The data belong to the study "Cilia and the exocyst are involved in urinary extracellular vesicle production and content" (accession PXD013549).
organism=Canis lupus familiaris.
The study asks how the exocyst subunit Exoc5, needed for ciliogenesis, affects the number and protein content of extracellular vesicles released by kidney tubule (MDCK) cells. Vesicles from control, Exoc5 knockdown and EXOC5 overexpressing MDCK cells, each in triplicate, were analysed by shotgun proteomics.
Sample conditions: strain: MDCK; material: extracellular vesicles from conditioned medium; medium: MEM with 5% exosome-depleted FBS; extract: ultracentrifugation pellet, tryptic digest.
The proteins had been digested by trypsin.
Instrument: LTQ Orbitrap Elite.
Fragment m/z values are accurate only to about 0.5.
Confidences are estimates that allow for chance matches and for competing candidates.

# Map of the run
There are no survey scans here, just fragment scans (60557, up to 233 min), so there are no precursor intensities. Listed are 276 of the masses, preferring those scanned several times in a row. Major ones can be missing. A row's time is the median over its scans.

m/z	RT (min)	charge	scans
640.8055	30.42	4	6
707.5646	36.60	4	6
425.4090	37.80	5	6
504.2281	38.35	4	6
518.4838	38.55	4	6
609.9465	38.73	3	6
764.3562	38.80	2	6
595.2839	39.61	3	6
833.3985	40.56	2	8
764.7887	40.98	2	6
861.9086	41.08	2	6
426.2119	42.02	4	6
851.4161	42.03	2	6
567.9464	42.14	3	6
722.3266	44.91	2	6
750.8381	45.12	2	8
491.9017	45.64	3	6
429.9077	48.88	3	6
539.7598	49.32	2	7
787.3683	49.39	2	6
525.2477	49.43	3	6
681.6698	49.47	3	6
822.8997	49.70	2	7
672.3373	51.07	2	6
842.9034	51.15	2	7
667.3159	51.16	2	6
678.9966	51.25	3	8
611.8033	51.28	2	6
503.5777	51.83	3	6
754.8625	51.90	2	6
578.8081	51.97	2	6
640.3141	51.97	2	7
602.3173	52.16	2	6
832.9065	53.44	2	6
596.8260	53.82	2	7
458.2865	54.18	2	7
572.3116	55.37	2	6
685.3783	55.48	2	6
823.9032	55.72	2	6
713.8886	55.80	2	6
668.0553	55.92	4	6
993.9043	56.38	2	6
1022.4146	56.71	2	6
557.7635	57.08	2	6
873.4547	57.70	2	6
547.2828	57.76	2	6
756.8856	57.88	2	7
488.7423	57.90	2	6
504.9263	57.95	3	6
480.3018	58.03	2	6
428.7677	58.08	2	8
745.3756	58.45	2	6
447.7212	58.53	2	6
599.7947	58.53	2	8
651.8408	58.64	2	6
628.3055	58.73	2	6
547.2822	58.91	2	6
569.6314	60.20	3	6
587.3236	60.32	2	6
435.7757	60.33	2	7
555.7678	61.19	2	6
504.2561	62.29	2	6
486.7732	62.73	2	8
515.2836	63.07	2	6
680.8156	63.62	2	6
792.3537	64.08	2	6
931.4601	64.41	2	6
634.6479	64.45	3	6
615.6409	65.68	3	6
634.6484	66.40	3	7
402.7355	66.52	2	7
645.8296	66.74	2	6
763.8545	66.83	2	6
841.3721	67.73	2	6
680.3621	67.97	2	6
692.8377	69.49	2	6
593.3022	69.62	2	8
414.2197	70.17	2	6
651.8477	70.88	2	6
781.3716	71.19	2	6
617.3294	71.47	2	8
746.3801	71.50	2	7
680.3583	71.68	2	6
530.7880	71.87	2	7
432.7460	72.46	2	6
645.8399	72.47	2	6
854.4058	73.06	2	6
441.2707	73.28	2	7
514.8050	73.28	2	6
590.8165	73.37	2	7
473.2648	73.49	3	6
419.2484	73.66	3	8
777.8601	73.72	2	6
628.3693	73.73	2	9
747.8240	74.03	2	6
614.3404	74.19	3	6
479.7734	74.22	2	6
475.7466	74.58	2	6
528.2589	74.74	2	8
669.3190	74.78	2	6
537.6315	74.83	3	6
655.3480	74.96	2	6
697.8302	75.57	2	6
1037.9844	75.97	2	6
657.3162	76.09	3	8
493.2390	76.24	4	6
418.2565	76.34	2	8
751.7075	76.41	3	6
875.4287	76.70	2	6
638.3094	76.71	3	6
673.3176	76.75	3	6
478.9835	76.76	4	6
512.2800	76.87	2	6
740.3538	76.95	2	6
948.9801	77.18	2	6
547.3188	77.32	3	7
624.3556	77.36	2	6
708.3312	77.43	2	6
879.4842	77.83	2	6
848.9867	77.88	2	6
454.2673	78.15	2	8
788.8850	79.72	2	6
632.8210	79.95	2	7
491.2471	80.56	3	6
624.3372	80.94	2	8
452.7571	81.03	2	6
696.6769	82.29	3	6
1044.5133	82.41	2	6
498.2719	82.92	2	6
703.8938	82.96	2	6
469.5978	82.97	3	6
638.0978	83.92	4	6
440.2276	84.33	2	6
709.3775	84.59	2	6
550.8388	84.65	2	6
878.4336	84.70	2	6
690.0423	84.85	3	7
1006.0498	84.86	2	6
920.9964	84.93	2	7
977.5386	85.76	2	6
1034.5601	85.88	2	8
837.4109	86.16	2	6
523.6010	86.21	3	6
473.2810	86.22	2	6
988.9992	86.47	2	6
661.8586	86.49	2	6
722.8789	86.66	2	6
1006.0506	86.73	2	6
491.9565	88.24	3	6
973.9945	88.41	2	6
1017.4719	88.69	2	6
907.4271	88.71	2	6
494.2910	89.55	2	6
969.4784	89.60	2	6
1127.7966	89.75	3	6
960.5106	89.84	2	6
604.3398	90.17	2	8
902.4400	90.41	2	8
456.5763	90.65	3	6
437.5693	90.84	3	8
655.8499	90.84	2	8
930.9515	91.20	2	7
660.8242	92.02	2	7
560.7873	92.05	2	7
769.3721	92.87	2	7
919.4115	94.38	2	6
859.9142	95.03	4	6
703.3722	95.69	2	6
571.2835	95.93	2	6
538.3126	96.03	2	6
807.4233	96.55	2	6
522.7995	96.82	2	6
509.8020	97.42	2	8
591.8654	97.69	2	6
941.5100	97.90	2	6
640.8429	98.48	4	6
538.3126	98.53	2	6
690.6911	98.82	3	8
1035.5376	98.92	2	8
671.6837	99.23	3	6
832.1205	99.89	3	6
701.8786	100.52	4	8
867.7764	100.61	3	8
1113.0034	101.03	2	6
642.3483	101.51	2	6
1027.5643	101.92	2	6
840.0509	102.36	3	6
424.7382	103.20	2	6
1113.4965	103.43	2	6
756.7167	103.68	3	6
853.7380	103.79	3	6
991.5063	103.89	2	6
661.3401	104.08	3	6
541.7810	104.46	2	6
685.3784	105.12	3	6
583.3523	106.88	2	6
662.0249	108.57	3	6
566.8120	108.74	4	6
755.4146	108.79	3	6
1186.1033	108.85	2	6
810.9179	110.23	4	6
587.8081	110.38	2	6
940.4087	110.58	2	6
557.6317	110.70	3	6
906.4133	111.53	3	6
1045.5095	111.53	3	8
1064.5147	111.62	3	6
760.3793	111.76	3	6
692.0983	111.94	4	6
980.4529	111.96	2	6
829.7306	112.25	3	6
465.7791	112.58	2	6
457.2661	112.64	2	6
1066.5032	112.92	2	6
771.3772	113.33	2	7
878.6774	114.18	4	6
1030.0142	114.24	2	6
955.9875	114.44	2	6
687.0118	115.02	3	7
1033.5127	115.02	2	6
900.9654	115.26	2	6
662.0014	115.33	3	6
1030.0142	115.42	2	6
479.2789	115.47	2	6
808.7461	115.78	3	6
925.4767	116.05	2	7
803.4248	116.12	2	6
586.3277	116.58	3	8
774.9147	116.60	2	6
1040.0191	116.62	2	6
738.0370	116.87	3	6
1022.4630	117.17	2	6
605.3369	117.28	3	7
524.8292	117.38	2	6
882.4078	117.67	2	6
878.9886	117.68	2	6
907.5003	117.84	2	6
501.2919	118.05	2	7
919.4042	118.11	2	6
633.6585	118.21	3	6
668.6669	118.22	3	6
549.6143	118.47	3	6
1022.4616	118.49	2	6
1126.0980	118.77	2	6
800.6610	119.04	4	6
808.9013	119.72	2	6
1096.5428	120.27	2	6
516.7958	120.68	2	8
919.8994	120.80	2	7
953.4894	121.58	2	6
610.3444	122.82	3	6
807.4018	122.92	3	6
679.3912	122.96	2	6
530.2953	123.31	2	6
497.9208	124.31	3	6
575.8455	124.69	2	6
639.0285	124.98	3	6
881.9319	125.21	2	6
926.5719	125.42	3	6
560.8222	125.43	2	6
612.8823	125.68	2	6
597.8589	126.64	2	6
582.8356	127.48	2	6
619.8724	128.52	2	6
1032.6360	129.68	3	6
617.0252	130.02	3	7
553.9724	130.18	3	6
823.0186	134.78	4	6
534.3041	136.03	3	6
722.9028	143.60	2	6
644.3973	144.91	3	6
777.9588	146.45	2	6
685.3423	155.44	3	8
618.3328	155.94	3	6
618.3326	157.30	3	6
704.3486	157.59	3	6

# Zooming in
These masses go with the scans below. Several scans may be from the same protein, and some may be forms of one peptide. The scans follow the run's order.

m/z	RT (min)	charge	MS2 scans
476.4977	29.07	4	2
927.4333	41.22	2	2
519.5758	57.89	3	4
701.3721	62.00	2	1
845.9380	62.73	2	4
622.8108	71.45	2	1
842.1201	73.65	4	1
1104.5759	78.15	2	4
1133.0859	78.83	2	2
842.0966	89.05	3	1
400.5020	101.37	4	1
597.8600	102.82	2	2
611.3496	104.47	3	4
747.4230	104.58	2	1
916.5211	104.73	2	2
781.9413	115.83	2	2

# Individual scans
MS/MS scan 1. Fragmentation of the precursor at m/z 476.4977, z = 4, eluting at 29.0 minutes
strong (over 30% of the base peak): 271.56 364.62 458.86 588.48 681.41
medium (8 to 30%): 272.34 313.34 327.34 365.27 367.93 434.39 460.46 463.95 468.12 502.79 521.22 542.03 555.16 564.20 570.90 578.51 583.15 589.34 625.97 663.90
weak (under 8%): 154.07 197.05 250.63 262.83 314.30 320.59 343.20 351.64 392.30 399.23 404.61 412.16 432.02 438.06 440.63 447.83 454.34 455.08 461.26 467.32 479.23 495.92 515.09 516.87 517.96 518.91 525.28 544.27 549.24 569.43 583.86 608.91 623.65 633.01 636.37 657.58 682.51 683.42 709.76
Candidate sequences:
- GREPGRPAAAPDADGGRPR - 0.99
Peak assignments: 271.56: y(5)^2, 364.62: y(7)^2, 542.03: y(11)^2, 625.97: y(13)^2, 521.22: y(16)^3, 564.20: y(17)^3, 343.20: b(3), 327.34: b(6)^2, 588.48: b(12)^2, 681.41: b(14)^2

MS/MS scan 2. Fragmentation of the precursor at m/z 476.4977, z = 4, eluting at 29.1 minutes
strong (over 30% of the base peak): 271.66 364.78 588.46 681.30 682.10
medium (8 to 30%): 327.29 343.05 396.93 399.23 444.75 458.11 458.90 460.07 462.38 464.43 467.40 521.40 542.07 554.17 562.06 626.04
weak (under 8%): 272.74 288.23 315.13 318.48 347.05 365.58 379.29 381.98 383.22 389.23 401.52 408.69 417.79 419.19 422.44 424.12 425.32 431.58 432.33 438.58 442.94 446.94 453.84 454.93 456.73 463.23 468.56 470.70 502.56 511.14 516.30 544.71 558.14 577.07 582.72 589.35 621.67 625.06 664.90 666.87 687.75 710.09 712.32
Same precursor as scan 1 and at about the same time. Shared peaks include that scan's b(3), b(6)^2, b(12)^2, b(14)^2, y(5)^2, y(7)^2 and y(13)^2.
Candidate sequences:
- GREPGRPAAAPDADGGRPR - 0.99
Peak assignments: 271.66: y(5)^2, 364.78: y(7)^2, 626.04: y(13)^2, 343.05: b(3), 327.29: b(6)^2, 588.46: b(12)^2, 681.30: b(14)^2, 542.07: y(11)^2 or y(5)

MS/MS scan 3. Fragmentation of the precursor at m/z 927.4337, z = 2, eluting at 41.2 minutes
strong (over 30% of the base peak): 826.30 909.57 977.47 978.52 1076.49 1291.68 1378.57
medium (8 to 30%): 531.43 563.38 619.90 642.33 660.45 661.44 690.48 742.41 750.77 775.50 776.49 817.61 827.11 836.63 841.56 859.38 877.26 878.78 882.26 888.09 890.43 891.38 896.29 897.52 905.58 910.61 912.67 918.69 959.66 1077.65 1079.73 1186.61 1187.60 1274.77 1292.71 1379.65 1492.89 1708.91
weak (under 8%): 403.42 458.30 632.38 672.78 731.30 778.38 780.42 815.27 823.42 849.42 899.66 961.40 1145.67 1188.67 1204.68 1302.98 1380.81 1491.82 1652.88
Candidate sequences:
- TTC[Carbamidomethyl]LSSQVSDDEQKQK - 0.99
Peak assignments: 403.42: y(3), 531.43: y(4), 660.45: y(5), 775.50: y(6), 890.43: y(7), 977.47: y(8), 1076.49: y(9), 1204.68: y(10), 1291.68: y(11), 1378.57: y(12), 1491.82: y(13), 826.30: y(14)^2, 563.38: b(5), 778.38: b(7), 642.33: y(5)-H2O, 1186.61: y(10)-H2O, 1187.60: y(10)-NH3, 817.61: y(14)-H2O^2, 458.30: b(4)-H2O, 632.38: b(6)-H2O, 859.38: b(8)-H2O, 849.42: a(8), 877.26: b(8) or y(15)^2, 918.69: precursor-H2O^2, 891.38: y(7) isotope, 978.52: y(8) isotope, 1077.65: y(9) isotope, 1188.67: y(10)-NH3 isotope, 1292.71: y(11) isotope, 1379.65: y(12) isotope

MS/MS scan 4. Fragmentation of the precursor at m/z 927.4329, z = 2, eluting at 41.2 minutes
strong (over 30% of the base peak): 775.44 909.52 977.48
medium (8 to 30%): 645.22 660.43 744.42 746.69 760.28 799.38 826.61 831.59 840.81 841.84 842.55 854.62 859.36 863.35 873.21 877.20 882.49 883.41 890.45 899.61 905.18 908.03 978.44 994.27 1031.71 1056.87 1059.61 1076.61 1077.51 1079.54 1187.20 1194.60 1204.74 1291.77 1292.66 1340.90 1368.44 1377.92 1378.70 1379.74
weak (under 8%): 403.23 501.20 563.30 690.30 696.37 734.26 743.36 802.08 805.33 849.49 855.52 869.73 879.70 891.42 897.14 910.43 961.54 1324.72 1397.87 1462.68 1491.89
Same precursor as scan 3 and at about the same time. Recurring here: that scan's y(7), y(8), y(9), y(10), y(11), y(12), y(13) and y(14)^2.
Candidate sequences:
- TTC[Carbamidomethyl]LSSQVSDDEQKQK - 0.99
Peak assignments: 403.23: y(3), 660.43: y(5), 775.44: y(6), 890.45: y(7), 977.48: y(8), 1076.61: y(9), 1204.74: y(10), 1291.77: y(11), 1378.70: y(12), 1491.89: y(13), 746.69: y(13)^2, 826.61: y(14)^2, 877.20: y(15)^2, 563.30: b(5), 1079.54: b(10), 1194.60: b(11), 854.62: b(15)^2, 859.36: b(8)-H2O, 849.49: a(8), 891.42: y(7) isotope, 978.44: y(8) isotope, 1077.51: y(9) isotope, 1292.66: y(11) isotope

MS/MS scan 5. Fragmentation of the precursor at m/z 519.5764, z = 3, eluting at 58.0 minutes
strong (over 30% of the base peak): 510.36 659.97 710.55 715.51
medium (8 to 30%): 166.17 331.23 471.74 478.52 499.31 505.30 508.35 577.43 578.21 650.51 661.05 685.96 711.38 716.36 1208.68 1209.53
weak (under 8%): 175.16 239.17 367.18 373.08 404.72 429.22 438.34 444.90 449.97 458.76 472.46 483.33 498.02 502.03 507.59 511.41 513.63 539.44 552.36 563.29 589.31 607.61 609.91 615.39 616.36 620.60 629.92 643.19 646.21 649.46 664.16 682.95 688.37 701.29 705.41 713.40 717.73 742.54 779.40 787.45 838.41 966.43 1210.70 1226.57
Candidate sequences:
- HTYYVC[Carbamidomethyl]TWDRR - 0.99
Peak assignments: 175.16: y(1), 331.23: y(2), 166.17: y(2)^2, 367.18: y(5)^2, 578.21: y(8)^2, 659.97: y(9)^2, 710.55: y(10)^2, 239.17: b(2), 664.16: b(5), 1226.57: b(9), 429.22: y(3)-NH3, 615.39: y(4)-NH3

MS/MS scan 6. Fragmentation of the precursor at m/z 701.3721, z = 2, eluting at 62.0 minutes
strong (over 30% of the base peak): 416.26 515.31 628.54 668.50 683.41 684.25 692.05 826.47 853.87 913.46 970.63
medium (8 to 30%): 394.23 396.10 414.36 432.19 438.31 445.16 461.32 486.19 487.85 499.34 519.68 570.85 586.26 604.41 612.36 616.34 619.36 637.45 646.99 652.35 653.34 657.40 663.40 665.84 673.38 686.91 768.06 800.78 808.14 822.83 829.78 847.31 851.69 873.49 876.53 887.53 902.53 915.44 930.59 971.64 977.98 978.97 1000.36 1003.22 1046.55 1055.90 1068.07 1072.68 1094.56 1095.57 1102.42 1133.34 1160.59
Candidate sequences:
- SSSGLGSPTIVGSPR - 0.99
Peak assignments: 416.26: y(4), 515.31: y(5), 628.54: y(6), 826.47: y(8), 913.46: y(9), 970.63: y(10), 570.85: y(12)^2, 432.19: b(5), 673.38: b(8), 887.53: b(10), 461.32: a(6), 692.05: precursor-H2O^2, 971.64: y(10) isotope

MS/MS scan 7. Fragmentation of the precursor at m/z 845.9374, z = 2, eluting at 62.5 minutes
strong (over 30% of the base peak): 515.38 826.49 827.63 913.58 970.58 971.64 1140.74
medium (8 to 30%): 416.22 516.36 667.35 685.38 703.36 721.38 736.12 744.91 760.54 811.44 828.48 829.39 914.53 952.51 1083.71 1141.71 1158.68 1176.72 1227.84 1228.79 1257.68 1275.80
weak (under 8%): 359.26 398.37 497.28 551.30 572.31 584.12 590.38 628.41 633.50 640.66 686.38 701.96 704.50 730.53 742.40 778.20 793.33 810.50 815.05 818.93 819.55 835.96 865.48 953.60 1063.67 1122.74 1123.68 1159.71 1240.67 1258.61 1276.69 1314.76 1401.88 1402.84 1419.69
Against scan 6, this peptide measures about 289.13 Da heavier. Shared peaks include scan 6's y(4), y(5), y(6), y(8), y(9) and y(10). Shifted by that mass: that scan's b(5) to 721.38 (b(8) here), b(10) to 1176.72 (b(13) here).
Candidate sequences:
- TTSSSSGLGSPTIVGSPR - 0.99
Peak assignments: 416.22: y(4), 515.38: y(5), 628.41: y(6), 826.49: y(8), 913.58: y(9), 970.58: y(10), 1083.71: y(11), 1140.74: y(12), 1227.84: y(13), 744.91: y(16)^2, 551.30: b(6), 721.38: b(8), 865.48: b(10), 1063.67: b(12), 1176.72: b(13), 1275.80: b(14), 1419.69: b(16), 398.37: y(4)-H2O, 497.28: y(5)-H2O, 952.51: y(10)-H2O, 1122.74: y(12)-H2O, 736.12: y(16)-H2O^2, 590.38: b(7)-H2O, 703.36: b(8)-H2O, 760.54: b(9)-H2O, 1158.68: b(13)-H2O, 1257.68: b(14)-H2O, 516.36: y(5) isotope, 704.50: b(8)-H2O isotope, 827.63: y(8) isotope, 914.53: y(9) isotope, 971.64: y(10) isotope, 1141.71: y(12) isotope, 1159.71: b(13)-H2O isotope, 1228.79: y(13) isotope, 1258.61: b(14)-H2O isotope, 1276.69: b(14) isotope

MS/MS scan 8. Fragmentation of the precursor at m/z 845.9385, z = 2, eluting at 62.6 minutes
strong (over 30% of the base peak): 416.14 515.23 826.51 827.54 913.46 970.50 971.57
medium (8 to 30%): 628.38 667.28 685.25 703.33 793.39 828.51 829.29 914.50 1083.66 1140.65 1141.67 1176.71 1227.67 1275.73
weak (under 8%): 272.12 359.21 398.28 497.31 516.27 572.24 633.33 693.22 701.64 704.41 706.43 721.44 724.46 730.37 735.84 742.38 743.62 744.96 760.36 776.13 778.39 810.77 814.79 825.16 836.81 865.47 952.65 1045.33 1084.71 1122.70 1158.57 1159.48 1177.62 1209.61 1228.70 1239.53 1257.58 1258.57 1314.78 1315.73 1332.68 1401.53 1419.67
The same precursor as scan 7 and at about the same time. Recurring here: that scan's y(6), y(8), y(9), y(10), y(11), y(12), y(13) and y(16)^2.
Candidate sequences:
- TTSSSSGLGSPTIVGSPR - 0.99
Peak assignments: 416.14: y(4), 515.23: y(5), 628.38: y(6), 826.51: y(8), 913.46: y(9), 970.50: y(10), 1083.66: y(11), 1140.65: y(12), 1227.67: y(13), 744.96: y(16)^2, 721.44: b(8), 778.39: b(9), 865.47: b(10), 1176.71: b(13), 1275.73: b(14), 1332.68: b(15), 1419.67: b(16), 398.28: y(4)-H2O, 497.31: y(5)-H2O, 952.65: y(10)-H2O, 1122.70: y(12)-H2O, 1209.61: y(13)-H2O, 703.33: b(8)-H2O, 760.36: b(9)-H2O, 1158.57: b(13)-H2O, 1257.58: b(14)-H2O, 516.27: y(5) isotope, 704.41: b(8)-H2O isotope, 827.54: y(8) isotope, 914.50: y(9) isotope, 971.57: y(10) isotope, 1084.71: y(11) isotope, 1141.67: y(12) isotope, 1159.48: b(13)-H2O isotope, 1177.62: b(13) isotope, 1228.70: y(13) isotope, 1258.57: b(14)-H2O isotope

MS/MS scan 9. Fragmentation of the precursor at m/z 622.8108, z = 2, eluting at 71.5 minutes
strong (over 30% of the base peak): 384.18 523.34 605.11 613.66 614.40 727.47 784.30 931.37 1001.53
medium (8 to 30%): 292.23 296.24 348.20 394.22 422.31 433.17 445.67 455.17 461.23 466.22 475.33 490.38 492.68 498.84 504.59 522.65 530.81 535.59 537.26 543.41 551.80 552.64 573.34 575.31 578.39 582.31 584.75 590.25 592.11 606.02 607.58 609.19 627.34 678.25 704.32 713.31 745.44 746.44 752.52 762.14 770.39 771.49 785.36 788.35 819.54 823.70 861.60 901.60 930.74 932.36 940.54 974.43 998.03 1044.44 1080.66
Candidate sequences:
- VTIFGHDC[Carbamidomethyl]APK - 0.99
Peak assignments: 475.33: y(4), 590.25: y(5), 727.47: y(6), 784.30: y(7), 931.37: y(8), 1044.44: y(9), 461.23: b(4), 770.39: b(7), 1001.53: b(9), 296.24: b(3)-H2O, 573.34: y(10)^2 or y(5)-NH3, 613.66: precursor-H2O^2, 771.49: b(7) isotope, 785.36: y(7) isotope, 932.36: y(8) isotope

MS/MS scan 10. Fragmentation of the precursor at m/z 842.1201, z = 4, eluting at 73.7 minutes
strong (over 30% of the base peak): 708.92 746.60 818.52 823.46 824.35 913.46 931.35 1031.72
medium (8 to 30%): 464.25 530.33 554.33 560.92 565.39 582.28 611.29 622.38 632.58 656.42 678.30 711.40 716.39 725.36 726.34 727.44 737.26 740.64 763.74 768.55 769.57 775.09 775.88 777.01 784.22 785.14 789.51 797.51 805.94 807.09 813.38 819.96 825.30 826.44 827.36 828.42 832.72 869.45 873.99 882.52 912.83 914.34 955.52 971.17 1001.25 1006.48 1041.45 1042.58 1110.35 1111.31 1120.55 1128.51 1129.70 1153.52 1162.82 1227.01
Candidate sequences:
- C[Carbamidomethyl]YLHTAGALQSC[Carbamidomethyl]HC[Carbamidomethyl]HVNNLSQSTNFC[Carbamidomethyl]ER picked at isotope +1 - 0.90
- C[Carbamidomethyl]YLHTAGALQSC[Carbamidomethyl]HC[Carbamidomethyl]HVN[Deamidated]NLSQSTNFC[Carbamidomethyl]ER - 0.05
The 1 Da shift has two readings: isotope or deamidation.
Peak assignments for the first candidate: 464.25: y(3), 611.29: y(4), 725.36: y(5), 826.44: y(6), 913.46: y(7), 1041.45: y(8), 1128.51: y(9), 931.35: y(24)^3, 708.92: b(18)^3, 746.60: b(19)^3, 1162.82: b(20)^2, 818.52: b(21)^3, 827.36: y(6) isotope, 914.34: y(7) isotope, 1042.58: y(8) isotope, 1129.70: y(9) isotope

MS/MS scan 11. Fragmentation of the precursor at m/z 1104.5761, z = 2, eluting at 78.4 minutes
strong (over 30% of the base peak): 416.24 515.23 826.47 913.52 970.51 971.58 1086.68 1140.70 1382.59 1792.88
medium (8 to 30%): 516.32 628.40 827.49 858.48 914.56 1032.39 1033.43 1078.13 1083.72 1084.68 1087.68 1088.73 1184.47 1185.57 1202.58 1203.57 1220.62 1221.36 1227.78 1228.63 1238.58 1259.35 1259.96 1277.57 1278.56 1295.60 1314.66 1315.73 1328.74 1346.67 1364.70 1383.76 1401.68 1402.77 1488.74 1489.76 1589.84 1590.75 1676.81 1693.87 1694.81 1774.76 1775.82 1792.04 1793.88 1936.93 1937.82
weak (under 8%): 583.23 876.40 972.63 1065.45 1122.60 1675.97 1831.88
Relative to scan 8, this peptide measures about 517.28 Da heavier. The peaks in common include scan 8's y(5), y(6), y(8), y(9), y(10), y(11), y(12) and y(13). Moved by the same mass: that scan's b(8) to 1238.58 (b(13) here), b(9) to 1295.60 (b(14) here), b(10) to 1382.59 (b(15) here), b(13) to 1693.87 (b(18) here), b(14) to 1792.88 (b(19) here).
Candidate sequences:
- TTITTTTSSSSGLGSPTIVGSPR - 0.99
Peak assignments: 416.24: y(4), 515.23: y(5), 628.40: y(6), 826.47: y(8), 913.52: y(9), 970.51: y(10), 1083.72: y(11), 1140.70: y(12), 1227.78: y(13), 1314.66: y(14), 1401.68: y(15), 1488.74: y(16), 1589.84: y(17), 1792.04: y(19), 1238.58: b(13), 1295.60: b(14), 1382.59: b(15), 1693.87: b(18), 1792.88: b(19), 1936.93: b(21), 1065.45: y(11)-H2O, 1122.60: y(12)-H2O, 876.40: b(9)-H2O, 1220.62: b(13)-H2O, 1277.57: b(14)-H2O, 1364.70: b(15)-H2O, 1675.97: b(18)-H2O, 1831.88: b(20)-H2O, 516.32: y(5) isotope, 827.49: y(8) isotope, 914.56: y(9) isotope, 971.58: y(10) isotope, 1084.68: y(11) isotope, 1228.63: y(13) isotope, 1315.73: y(14) isotope, 1383.76: b(15) isotope, 1402.77: y(15) isotope, 1489.76: y(16) isotope, 1590.75: y(17) isotope, 1676.81: b(18)-H2O isotope, 1694.81: b(18) isotope, 1793.88: b(19) isotope, 1937.82: b(21) isotope

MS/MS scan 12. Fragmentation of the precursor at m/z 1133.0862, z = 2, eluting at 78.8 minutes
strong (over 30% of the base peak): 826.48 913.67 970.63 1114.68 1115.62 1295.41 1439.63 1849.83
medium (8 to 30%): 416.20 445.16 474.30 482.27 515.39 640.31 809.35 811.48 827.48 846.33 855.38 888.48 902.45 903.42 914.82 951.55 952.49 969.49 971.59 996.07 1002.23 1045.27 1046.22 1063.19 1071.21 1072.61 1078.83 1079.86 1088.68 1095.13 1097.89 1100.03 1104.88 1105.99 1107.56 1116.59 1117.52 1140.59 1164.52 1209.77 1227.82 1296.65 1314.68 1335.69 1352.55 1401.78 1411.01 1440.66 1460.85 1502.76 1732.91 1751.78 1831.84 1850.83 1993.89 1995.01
Against scan 11, the neutral mass is about 57.02 Da heavier. Shared peaks include scan 11's y(5), y(8), y(9), y(10), y(12), y(13), y(14) and y(15). Moved by the same mass: scan 11's b(13) to 1295.41, b(14) to 1352.55, b(15) to 1439.63, b(19) to 1849.83, b(21) to 1993.89.
Candidate sequences:
- [Carbamidomethyl]-TTITTTTSSSSGLGSPTIVGSPR - 0.75
Peak assignments: 416.20: y(4), 515.39: y(5), 826.48: y(8), 913.67: y(9), 970.63: y(10), 1140.59: y(12), 1227.82: y(13), 1314.68: y(14), 1401.78: y(15), 474.30: b(4), 951.55: b(9), 1295.41: b(13), 1352.55: b(14), 1439.63: b(15), 1849.83: b(19), 1993.89: b(21), 809.35: y(8)-NH3, 952.49: y(10)-H2O, 846.33: b(8)-H2O, 1107.56: b(11)-H2O, 1164.52: b(12)-H2O, 1732.91: b(18)-H2O, 1831.84: b(19)-H2O, 827.48: y(8) isotope, 914.82: y(9) isotope, 971.59: y(10) isotope, 1440.66: b(15) isotope, 1850.83: b(19) isotope, 1995.01: b(21) isotope

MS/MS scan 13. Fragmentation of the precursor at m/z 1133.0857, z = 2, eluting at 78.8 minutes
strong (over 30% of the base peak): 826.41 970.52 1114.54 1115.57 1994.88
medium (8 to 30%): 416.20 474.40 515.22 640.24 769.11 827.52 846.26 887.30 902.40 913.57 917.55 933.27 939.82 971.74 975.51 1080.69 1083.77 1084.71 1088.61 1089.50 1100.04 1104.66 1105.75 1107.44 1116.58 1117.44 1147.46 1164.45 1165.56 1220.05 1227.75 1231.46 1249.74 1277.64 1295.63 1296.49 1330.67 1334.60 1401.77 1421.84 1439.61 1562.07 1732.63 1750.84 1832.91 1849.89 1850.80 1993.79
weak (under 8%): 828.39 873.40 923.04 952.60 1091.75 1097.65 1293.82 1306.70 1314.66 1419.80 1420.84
Against scan 11, the neutral mass is about 57.02 Da heavier. Shared peaks include scan 11's y(5), y(8), y(9), y(10), y(11), y(13), y(14) and y(15). Shifted by that mass: that scan's b(13) to 1295.63, b(15) to 1439.61, b(18) to 1750.84, b(19) to 1849.89, b(21) to 1993.79.
Candidate sequences:
- [Carbamidomethyl]-TTITTTTSSSSGLGSPTIVGSPR - 0.60
Peak assignments: 416.20: y(4), 515.22: y(5), 826.41: y(8), 913.57: y(9), 970.52: y(10), 1083.77: y(11), 1227.75: y(13), 1314.66: y(14), 1401.77: y(15), 474.40: b(4), 1295.63: b(13), 1439.61: b(15), 1750.84: b(18), 1849.89: b(19), 1993.79: b(21), 952.60: y(10)-H2O, 933.27: b(9)-H2O, 1107.44: b(11)-H2O, 1164.45: b(12)-H2O, 1277.64: b(13)-H2O, 1334.60: b(14)-H2O, 1097.65: a(11), 846.26: b(8)-H2O or y(18)^2, 827.52: y(8) isotope, 1084.71: y(11) isotope, 1296.49: b(13) isotope, 1850.80: b(19) isotope

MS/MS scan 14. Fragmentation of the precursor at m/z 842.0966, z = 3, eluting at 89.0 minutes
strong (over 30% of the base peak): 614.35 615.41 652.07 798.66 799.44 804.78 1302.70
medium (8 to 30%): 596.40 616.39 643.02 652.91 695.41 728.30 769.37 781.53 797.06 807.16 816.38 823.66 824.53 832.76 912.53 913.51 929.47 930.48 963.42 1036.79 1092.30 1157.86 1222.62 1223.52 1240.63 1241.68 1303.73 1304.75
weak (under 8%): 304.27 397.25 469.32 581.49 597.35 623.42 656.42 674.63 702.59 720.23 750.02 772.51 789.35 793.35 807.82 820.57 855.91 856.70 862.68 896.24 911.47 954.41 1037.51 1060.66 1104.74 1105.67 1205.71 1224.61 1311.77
Candidate sequences:
- IPNQFQSNPPVPTDDSIKIEER - 0.99
Peak assignments: 304.27: y(2), 1104.74: y(9), 1205.71: y(10), 1302.70: y(11), 652.07: y(11)^2, 750.02: y(13)^2, 798.66: y(14)^2, 963.42: y(17)^2, 1036.79: y(18)^2, 1157.86: y(20)^2, 804.78: y(21)^3, 728.30: b(6), 929.47: b(8), 1222.62: b(11), 656.42: y(5)-H2O, 769.37: y(6)-H2O, 911.47: b(8)-H2O, 912.53: b(8)-NH3, 1037.51: b(19)-H2O^2, 913.51: b(8)-NH3 isotope, 930.48: b(8) isotope, 1223.52: b(11) isotope, 1303.73: y(11) isotope

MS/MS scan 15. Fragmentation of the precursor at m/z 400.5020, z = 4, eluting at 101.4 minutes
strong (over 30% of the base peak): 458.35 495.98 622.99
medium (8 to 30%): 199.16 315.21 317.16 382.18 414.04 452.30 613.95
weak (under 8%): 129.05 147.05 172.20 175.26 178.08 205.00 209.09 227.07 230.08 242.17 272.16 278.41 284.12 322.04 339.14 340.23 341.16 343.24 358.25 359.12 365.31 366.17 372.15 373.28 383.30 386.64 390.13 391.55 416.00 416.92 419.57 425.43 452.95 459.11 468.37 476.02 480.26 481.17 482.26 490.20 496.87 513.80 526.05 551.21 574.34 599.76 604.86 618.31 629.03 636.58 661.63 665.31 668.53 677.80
Candidate sequences:
- LLKPPSLWLHAPVK - 0.99
Peak assignments: 147.05: y(1), 343.24: y(3), 414.04: y(4), 551.21: y(5), 482.26: y(8)^2, 574.34: y(10)^2, 622.99: y(11)^2, 458.35: y(12)^3, 495.98: y(13)^3, 227.07: b(2), 452.30: b(4), 468.37: b(8)^2, 629.03: b(11)^2, 129.05: y(1)-H2O, 613.95: y(11)-H2O^2, 209.09: b(2)-H2O, 199.16: a(2)

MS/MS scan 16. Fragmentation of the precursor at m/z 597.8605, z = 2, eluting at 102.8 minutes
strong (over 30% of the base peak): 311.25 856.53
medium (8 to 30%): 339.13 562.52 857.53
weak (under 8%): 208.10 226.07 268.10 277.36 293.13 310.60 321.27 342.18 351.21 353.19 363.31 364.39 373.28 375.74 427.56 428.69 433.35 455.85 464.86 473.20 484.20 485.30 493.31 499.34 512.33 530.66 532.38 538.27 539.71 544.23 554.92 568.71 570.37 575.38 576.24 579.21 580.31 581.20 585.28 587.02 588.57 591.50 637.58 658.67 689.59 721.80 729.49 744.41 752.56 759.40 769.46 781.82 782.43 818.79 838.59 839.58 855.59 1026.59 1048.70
Candidate sequences:
- APGIPTGLEVLK - 0.99
Peak assignments: 759.40: y(7), 856.53: y(8), 428.69: y(8)^2, 1026.59: y(10), 562.52: y(11)^2, 226.07: b(3), 339.13: b(4), 576.24: b(7)-H2O, 311.25: a(4), 857.53: y(8) isotope

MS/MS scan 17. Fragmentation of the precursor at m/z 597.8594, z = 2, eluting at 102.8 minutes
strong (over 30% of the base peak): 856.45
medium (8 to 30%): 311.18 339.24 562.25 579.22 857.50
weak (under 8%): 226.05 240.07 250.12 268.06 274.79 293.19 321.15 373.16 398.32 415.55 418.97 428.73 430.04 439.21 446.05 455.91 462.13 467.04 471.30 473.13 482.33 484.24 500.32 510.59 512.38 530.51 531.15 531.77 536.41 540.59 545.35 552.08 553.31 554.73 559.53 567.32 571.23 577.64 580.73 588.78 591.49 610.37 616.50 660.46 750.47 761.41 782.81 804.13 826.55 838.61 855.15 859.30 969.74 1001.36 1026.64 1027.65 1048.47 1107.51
Same precursor as scan 16 and at about the same time. Recurring here: that scan's b(3), b(4), y(8), y(8)^2, y(10) and y(11)^2.
Candidate sequences:
- APGIPTGLEVLK - 0.90
Peak assignments: 856.45: y(8), 428.73: y(8)^2, 1026.64: y(10), 562.25: y(11)^2, 226.05: b(3), 339.24: b(4), 1048.47: b(11), 471.30: y(4)-NH3, 311.18: a(4), 588.78: precursor-H2O^2, 857.50: y(8) isotope, 1027.65: y(10) isotope

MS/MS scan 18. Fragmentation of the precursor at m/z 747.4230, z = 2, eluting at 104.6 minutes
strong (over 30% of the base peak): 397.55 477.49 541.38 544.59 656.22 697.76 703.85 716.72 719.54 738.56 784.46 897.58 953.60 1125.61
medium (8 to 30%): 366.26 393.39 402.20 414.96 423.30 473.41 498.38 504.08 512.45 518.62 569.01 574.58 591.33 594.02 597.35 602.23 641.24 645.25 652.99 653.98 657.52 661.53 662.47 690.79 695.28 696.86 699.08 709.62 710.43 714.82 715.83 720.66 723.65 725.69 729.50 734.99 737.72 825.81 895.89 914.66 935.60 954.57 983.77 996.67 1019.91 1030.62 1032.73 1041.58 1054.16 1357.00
Candidate sequences:
- PTGLEVLKDTPAPR - 0.99
Peak assignments: 541.38: y(5), 656.22: y(6), 784.46: y(7), 897.58: y(8), 996.67: y(9), 1125.61: y(10), 699.08: y(13)^2, 498.38: b(5), 597.35: b(6), 710.43: b(7), 953.60: b(9), 477.49: b(9)^2, 423.30: y(4)-NH3, 935.60: b(9)-H2O, 738.56: precursor-H2O^2, 954.57: b(9) isotope

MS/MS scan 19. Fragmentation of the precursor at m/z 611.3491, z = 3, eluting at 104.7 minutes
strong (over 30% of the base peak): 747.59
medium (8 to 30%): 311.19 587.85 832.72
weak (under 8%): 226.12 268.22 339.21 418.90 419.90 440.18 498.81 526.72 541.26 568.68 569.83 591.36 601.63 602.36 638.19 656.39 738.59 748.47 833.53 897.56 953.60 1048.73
Relative to scan 18, the neutral mass is about 338.19 Da heavier. The peaks in common include that scan's y(5), y(6) and y(8).
Candidate sequences:
- APGIPTGLEVLKDTPAPR - 0.99
Peak assignments: 541.26: y(5), 656.39: y(6), 897.56: y(8), 747.59: y(14)^2, 832.72: y(16)^2, 587.85: y(17)^3, 226.12: b(3), 339.21: b(4), 738.59: y(14)-H2O^2, 311.19: a(4)

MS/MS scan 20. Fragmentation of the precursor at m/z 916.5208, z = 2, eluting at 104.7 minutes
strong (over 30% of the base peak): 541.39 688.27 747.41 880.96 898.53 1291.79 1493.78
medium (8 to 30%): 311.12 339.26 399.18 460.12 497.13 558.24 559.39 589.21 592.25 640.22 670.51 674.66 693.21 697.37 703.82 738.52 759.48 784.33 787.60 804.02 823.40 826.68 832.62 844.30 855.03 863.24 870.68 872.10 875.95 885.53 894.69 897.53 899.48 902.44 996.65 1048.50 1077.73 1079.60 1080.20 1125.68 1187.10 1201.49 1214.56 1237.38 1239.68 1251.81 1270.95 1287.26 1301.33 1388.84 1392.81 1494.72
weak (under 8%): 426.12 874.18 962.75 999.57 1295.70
Same neutral mass as scan 19, at another charge and at about the same time. Recurring here: scan 19's b(4), y(5), y(8), y(14)^2 and y(16)^2.
Candidate sequences:
- APGIPTGLEVLKDTPAPR - 0.99
Peak assignments: 541.39: y(5), 784.33: y(7), 897.53: y(8), 996.65: y(9), 1125.68: y(10), 1295.70: y(12), 1493.78: y(14), 747.41: y(14)^2, 804.02: y(15)^2, 832.62: y(16)^2, 880.96: y(17)^2, 339.26: b(4), 1048.50: b(11), 1291.79: b(13), 1392.81: b(14), 311.12: a(4), 1494.72: y(14) isotope

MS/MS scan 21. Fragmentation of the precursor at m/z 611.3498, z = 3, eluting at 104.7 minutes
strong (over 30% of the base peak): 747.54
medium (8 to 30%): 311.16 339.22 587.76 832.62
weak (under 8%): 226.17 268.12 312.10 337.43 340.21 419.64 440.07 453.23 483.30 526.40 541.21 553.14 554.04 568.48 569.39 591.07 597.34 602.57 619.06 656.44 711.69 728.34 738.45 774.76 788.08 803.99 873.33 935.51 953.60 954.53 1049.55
The same neutral mass as scan 20, in a different charge state and at about the same time. Shared peaks include that scan's b(4), y(5), y(14)^2 and y(16)^2.
Candidate sequences:
- APGIPTGLEVLKDTPAPR - 0.90
Peak assignments: 541.21: y(5), 656.44: y(6), 747.54: y(14)^2, 832.62: y(16)^2, 587.76: y(17)^3, 339.22: b(4), 738.45: y(14)-H2O^2, 311.16: a(4)

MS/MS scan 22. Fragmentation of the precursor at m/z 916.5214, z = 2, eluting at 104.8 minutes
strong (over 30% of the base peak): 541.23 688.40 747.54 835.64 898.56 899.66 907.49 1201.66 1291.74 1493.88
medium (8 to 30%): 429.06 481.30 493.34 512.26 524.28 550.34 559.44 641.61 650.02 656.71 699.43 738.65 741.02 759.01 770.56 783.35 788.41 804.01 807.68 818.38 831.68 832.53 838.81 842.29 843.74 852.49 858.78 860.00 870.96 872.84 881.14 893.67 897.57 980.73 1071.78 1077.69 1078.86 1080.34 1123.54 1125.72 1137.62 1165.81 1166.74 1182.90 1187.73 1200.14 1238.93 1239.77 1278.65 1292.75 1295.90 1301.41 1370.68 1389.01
The same neutral mass as scan 21, at another charge and at about the same time. Shared peaks include scan 21's y(5), y(14)^2 and y(16)^2.
Candidate sequences:
- APGIPTGLEVLKDTPAPR - 0.98
Peak assignments: 541.23: y(5), 897.57: y(8), 1125.72: y(10), 1238.93: y(11), 1295.90: y(12), 1493.88: y(14), 747.54: y(14)^2, 804.01: y(15)^2, 832.53: y(16)^2, 881.14: y(17)^2, 1291.74: b(13), 524.28: y(5)-NH3, 818.38: b(9)-H2O, 907.49: precursor-H2O^2, 1292.75: b(13) isotope

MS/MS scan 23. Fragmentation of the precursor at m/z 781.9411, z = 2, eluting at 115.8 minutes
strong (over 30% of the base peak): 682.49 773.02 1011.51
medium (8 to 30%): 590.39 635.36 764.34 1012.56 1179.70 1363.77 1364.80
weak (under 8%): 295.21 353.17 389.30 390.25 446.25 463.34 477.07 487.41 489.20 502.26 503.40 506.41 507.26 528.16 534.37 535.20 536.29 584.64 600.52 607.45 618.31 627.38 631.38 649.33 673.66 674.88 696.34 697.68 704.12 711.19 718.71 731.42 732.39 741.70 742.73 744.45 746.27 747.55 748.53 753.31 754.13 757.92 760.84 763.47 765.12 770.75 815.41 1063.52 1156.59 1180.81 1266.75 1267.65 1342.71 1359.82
Candidate sequences:
- QAPSPAPVALQLWGK - 0.99
Peak assignments: 390.25: y(3), 503.40: y(4), 744.45: y(6), 815.41: y(7), 1011.51: y(9), 506.41: y(9)^2, 1179.70: y(11), 590.39: y(11)^2, 1266.75: y(12), 1363.77: y(13), 682.49: y(13)^2, 649.33: b(7), 1359.82: b(13), 463.34: b(5)-H2O, 534.37: b(6)-H2O, 535.20: b(6)-NH3, 731.42: b(8)-NH3, 1156.59: b(12)-NH3, 1342.71: b(13)-NH3, 773.02: precursor-H2O^2, 1012.56: y(9) isotope, 1180.81: y(11) isotope, 1267.65: y(12) isotope

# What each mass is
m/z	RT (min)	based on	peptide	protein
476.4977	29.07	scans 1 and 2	GREPGRPAAAPDADGGRPR	CRYBG1
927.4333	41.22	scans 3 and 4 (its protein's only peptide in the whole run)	TTC[Carbamidomethyl]LSSQVSDDEQKQK	SEPTIN10 (rests on one peptide)
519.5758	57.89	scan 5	HTYYVC[Carbamidomethyl]TWDRR	MYADM
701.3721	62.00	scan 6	SSSGLGSPTIVGSPR	MYADM
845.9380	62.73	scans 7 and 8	TTSSSSGLGSPTIVGSPR	MYADM
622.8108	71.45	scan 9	VTIFGHDC[Carbamidomethyl]APK	SH3 domain-binding protein 4 (A0A8C0SU81)
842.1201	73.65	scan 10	C[Carbamidomethyl]YLHTAGALQSC[Carbamidomethyl]HC[Carbamidomethyl]HVNNLSQSTNFC[Carbamidomethyl]ER picked at isotope +1	ADGRF1
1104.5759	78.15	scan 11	TTITTTTSSSSGLGSPTIVGSPR	MYADM
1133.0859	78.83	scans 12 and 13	[Carbamidomethyl]-TTITTTTSSSSGLGSPTIVGSPR (uncertain)	MYADM, if the peptide is right
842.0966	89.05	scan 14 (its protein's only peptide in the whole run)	IPNQFQSNPPVPTDDSIKIEER	GPRC5D (rests on one peptide)
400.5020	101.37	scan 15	LLKPPSLWLHAPVK	ADGRF1
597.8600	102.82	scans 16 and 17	APGIPTGLEVLK	SULT1A1
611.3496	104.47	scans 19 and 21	APGIPTGLEVLKDTPAPR	SULT1A1
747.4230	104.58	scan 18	PTGLEVLKDTPAPR	SULT1A1
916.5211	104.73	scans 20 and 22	APGIPTGLEVLKDTPAPR	SULT1A1
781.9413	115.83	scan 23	QAPSPAPVALQLWGK	SH3 domain-binding protein 4 (A0A8C0SU81)

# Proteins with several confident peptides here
- Scans 5, 6, 7, 8 and 11: 4 peptides of Myeloid associated differentiation marker (MYADM, J9NYK7). These scans cover residues 8-30 and 283-293 of its 322 residues. Scans 12 and 13 may belong here too.
- Scans 9 and 23: 2 peptides of SH3 domain-binding protein 4 (A0A8C0SU81). These scans cover residues 491-501 and 511-525 of its 962 residues.
- Scans 10 and 15: 2 peptides of Adhesion G protein-coupled receptor F1 (ADGRF1, A0A8C0SKA0). These scans cover residues 89-102 and 140-167 of its 938 residues.
- Scans 16, 17, 18, 19, 20, 21 and 22: 3 peptides of Sulfotransferase 1A1 (SULT1A1, Q29476). These scans cover residues 86-103 of its 295 residues.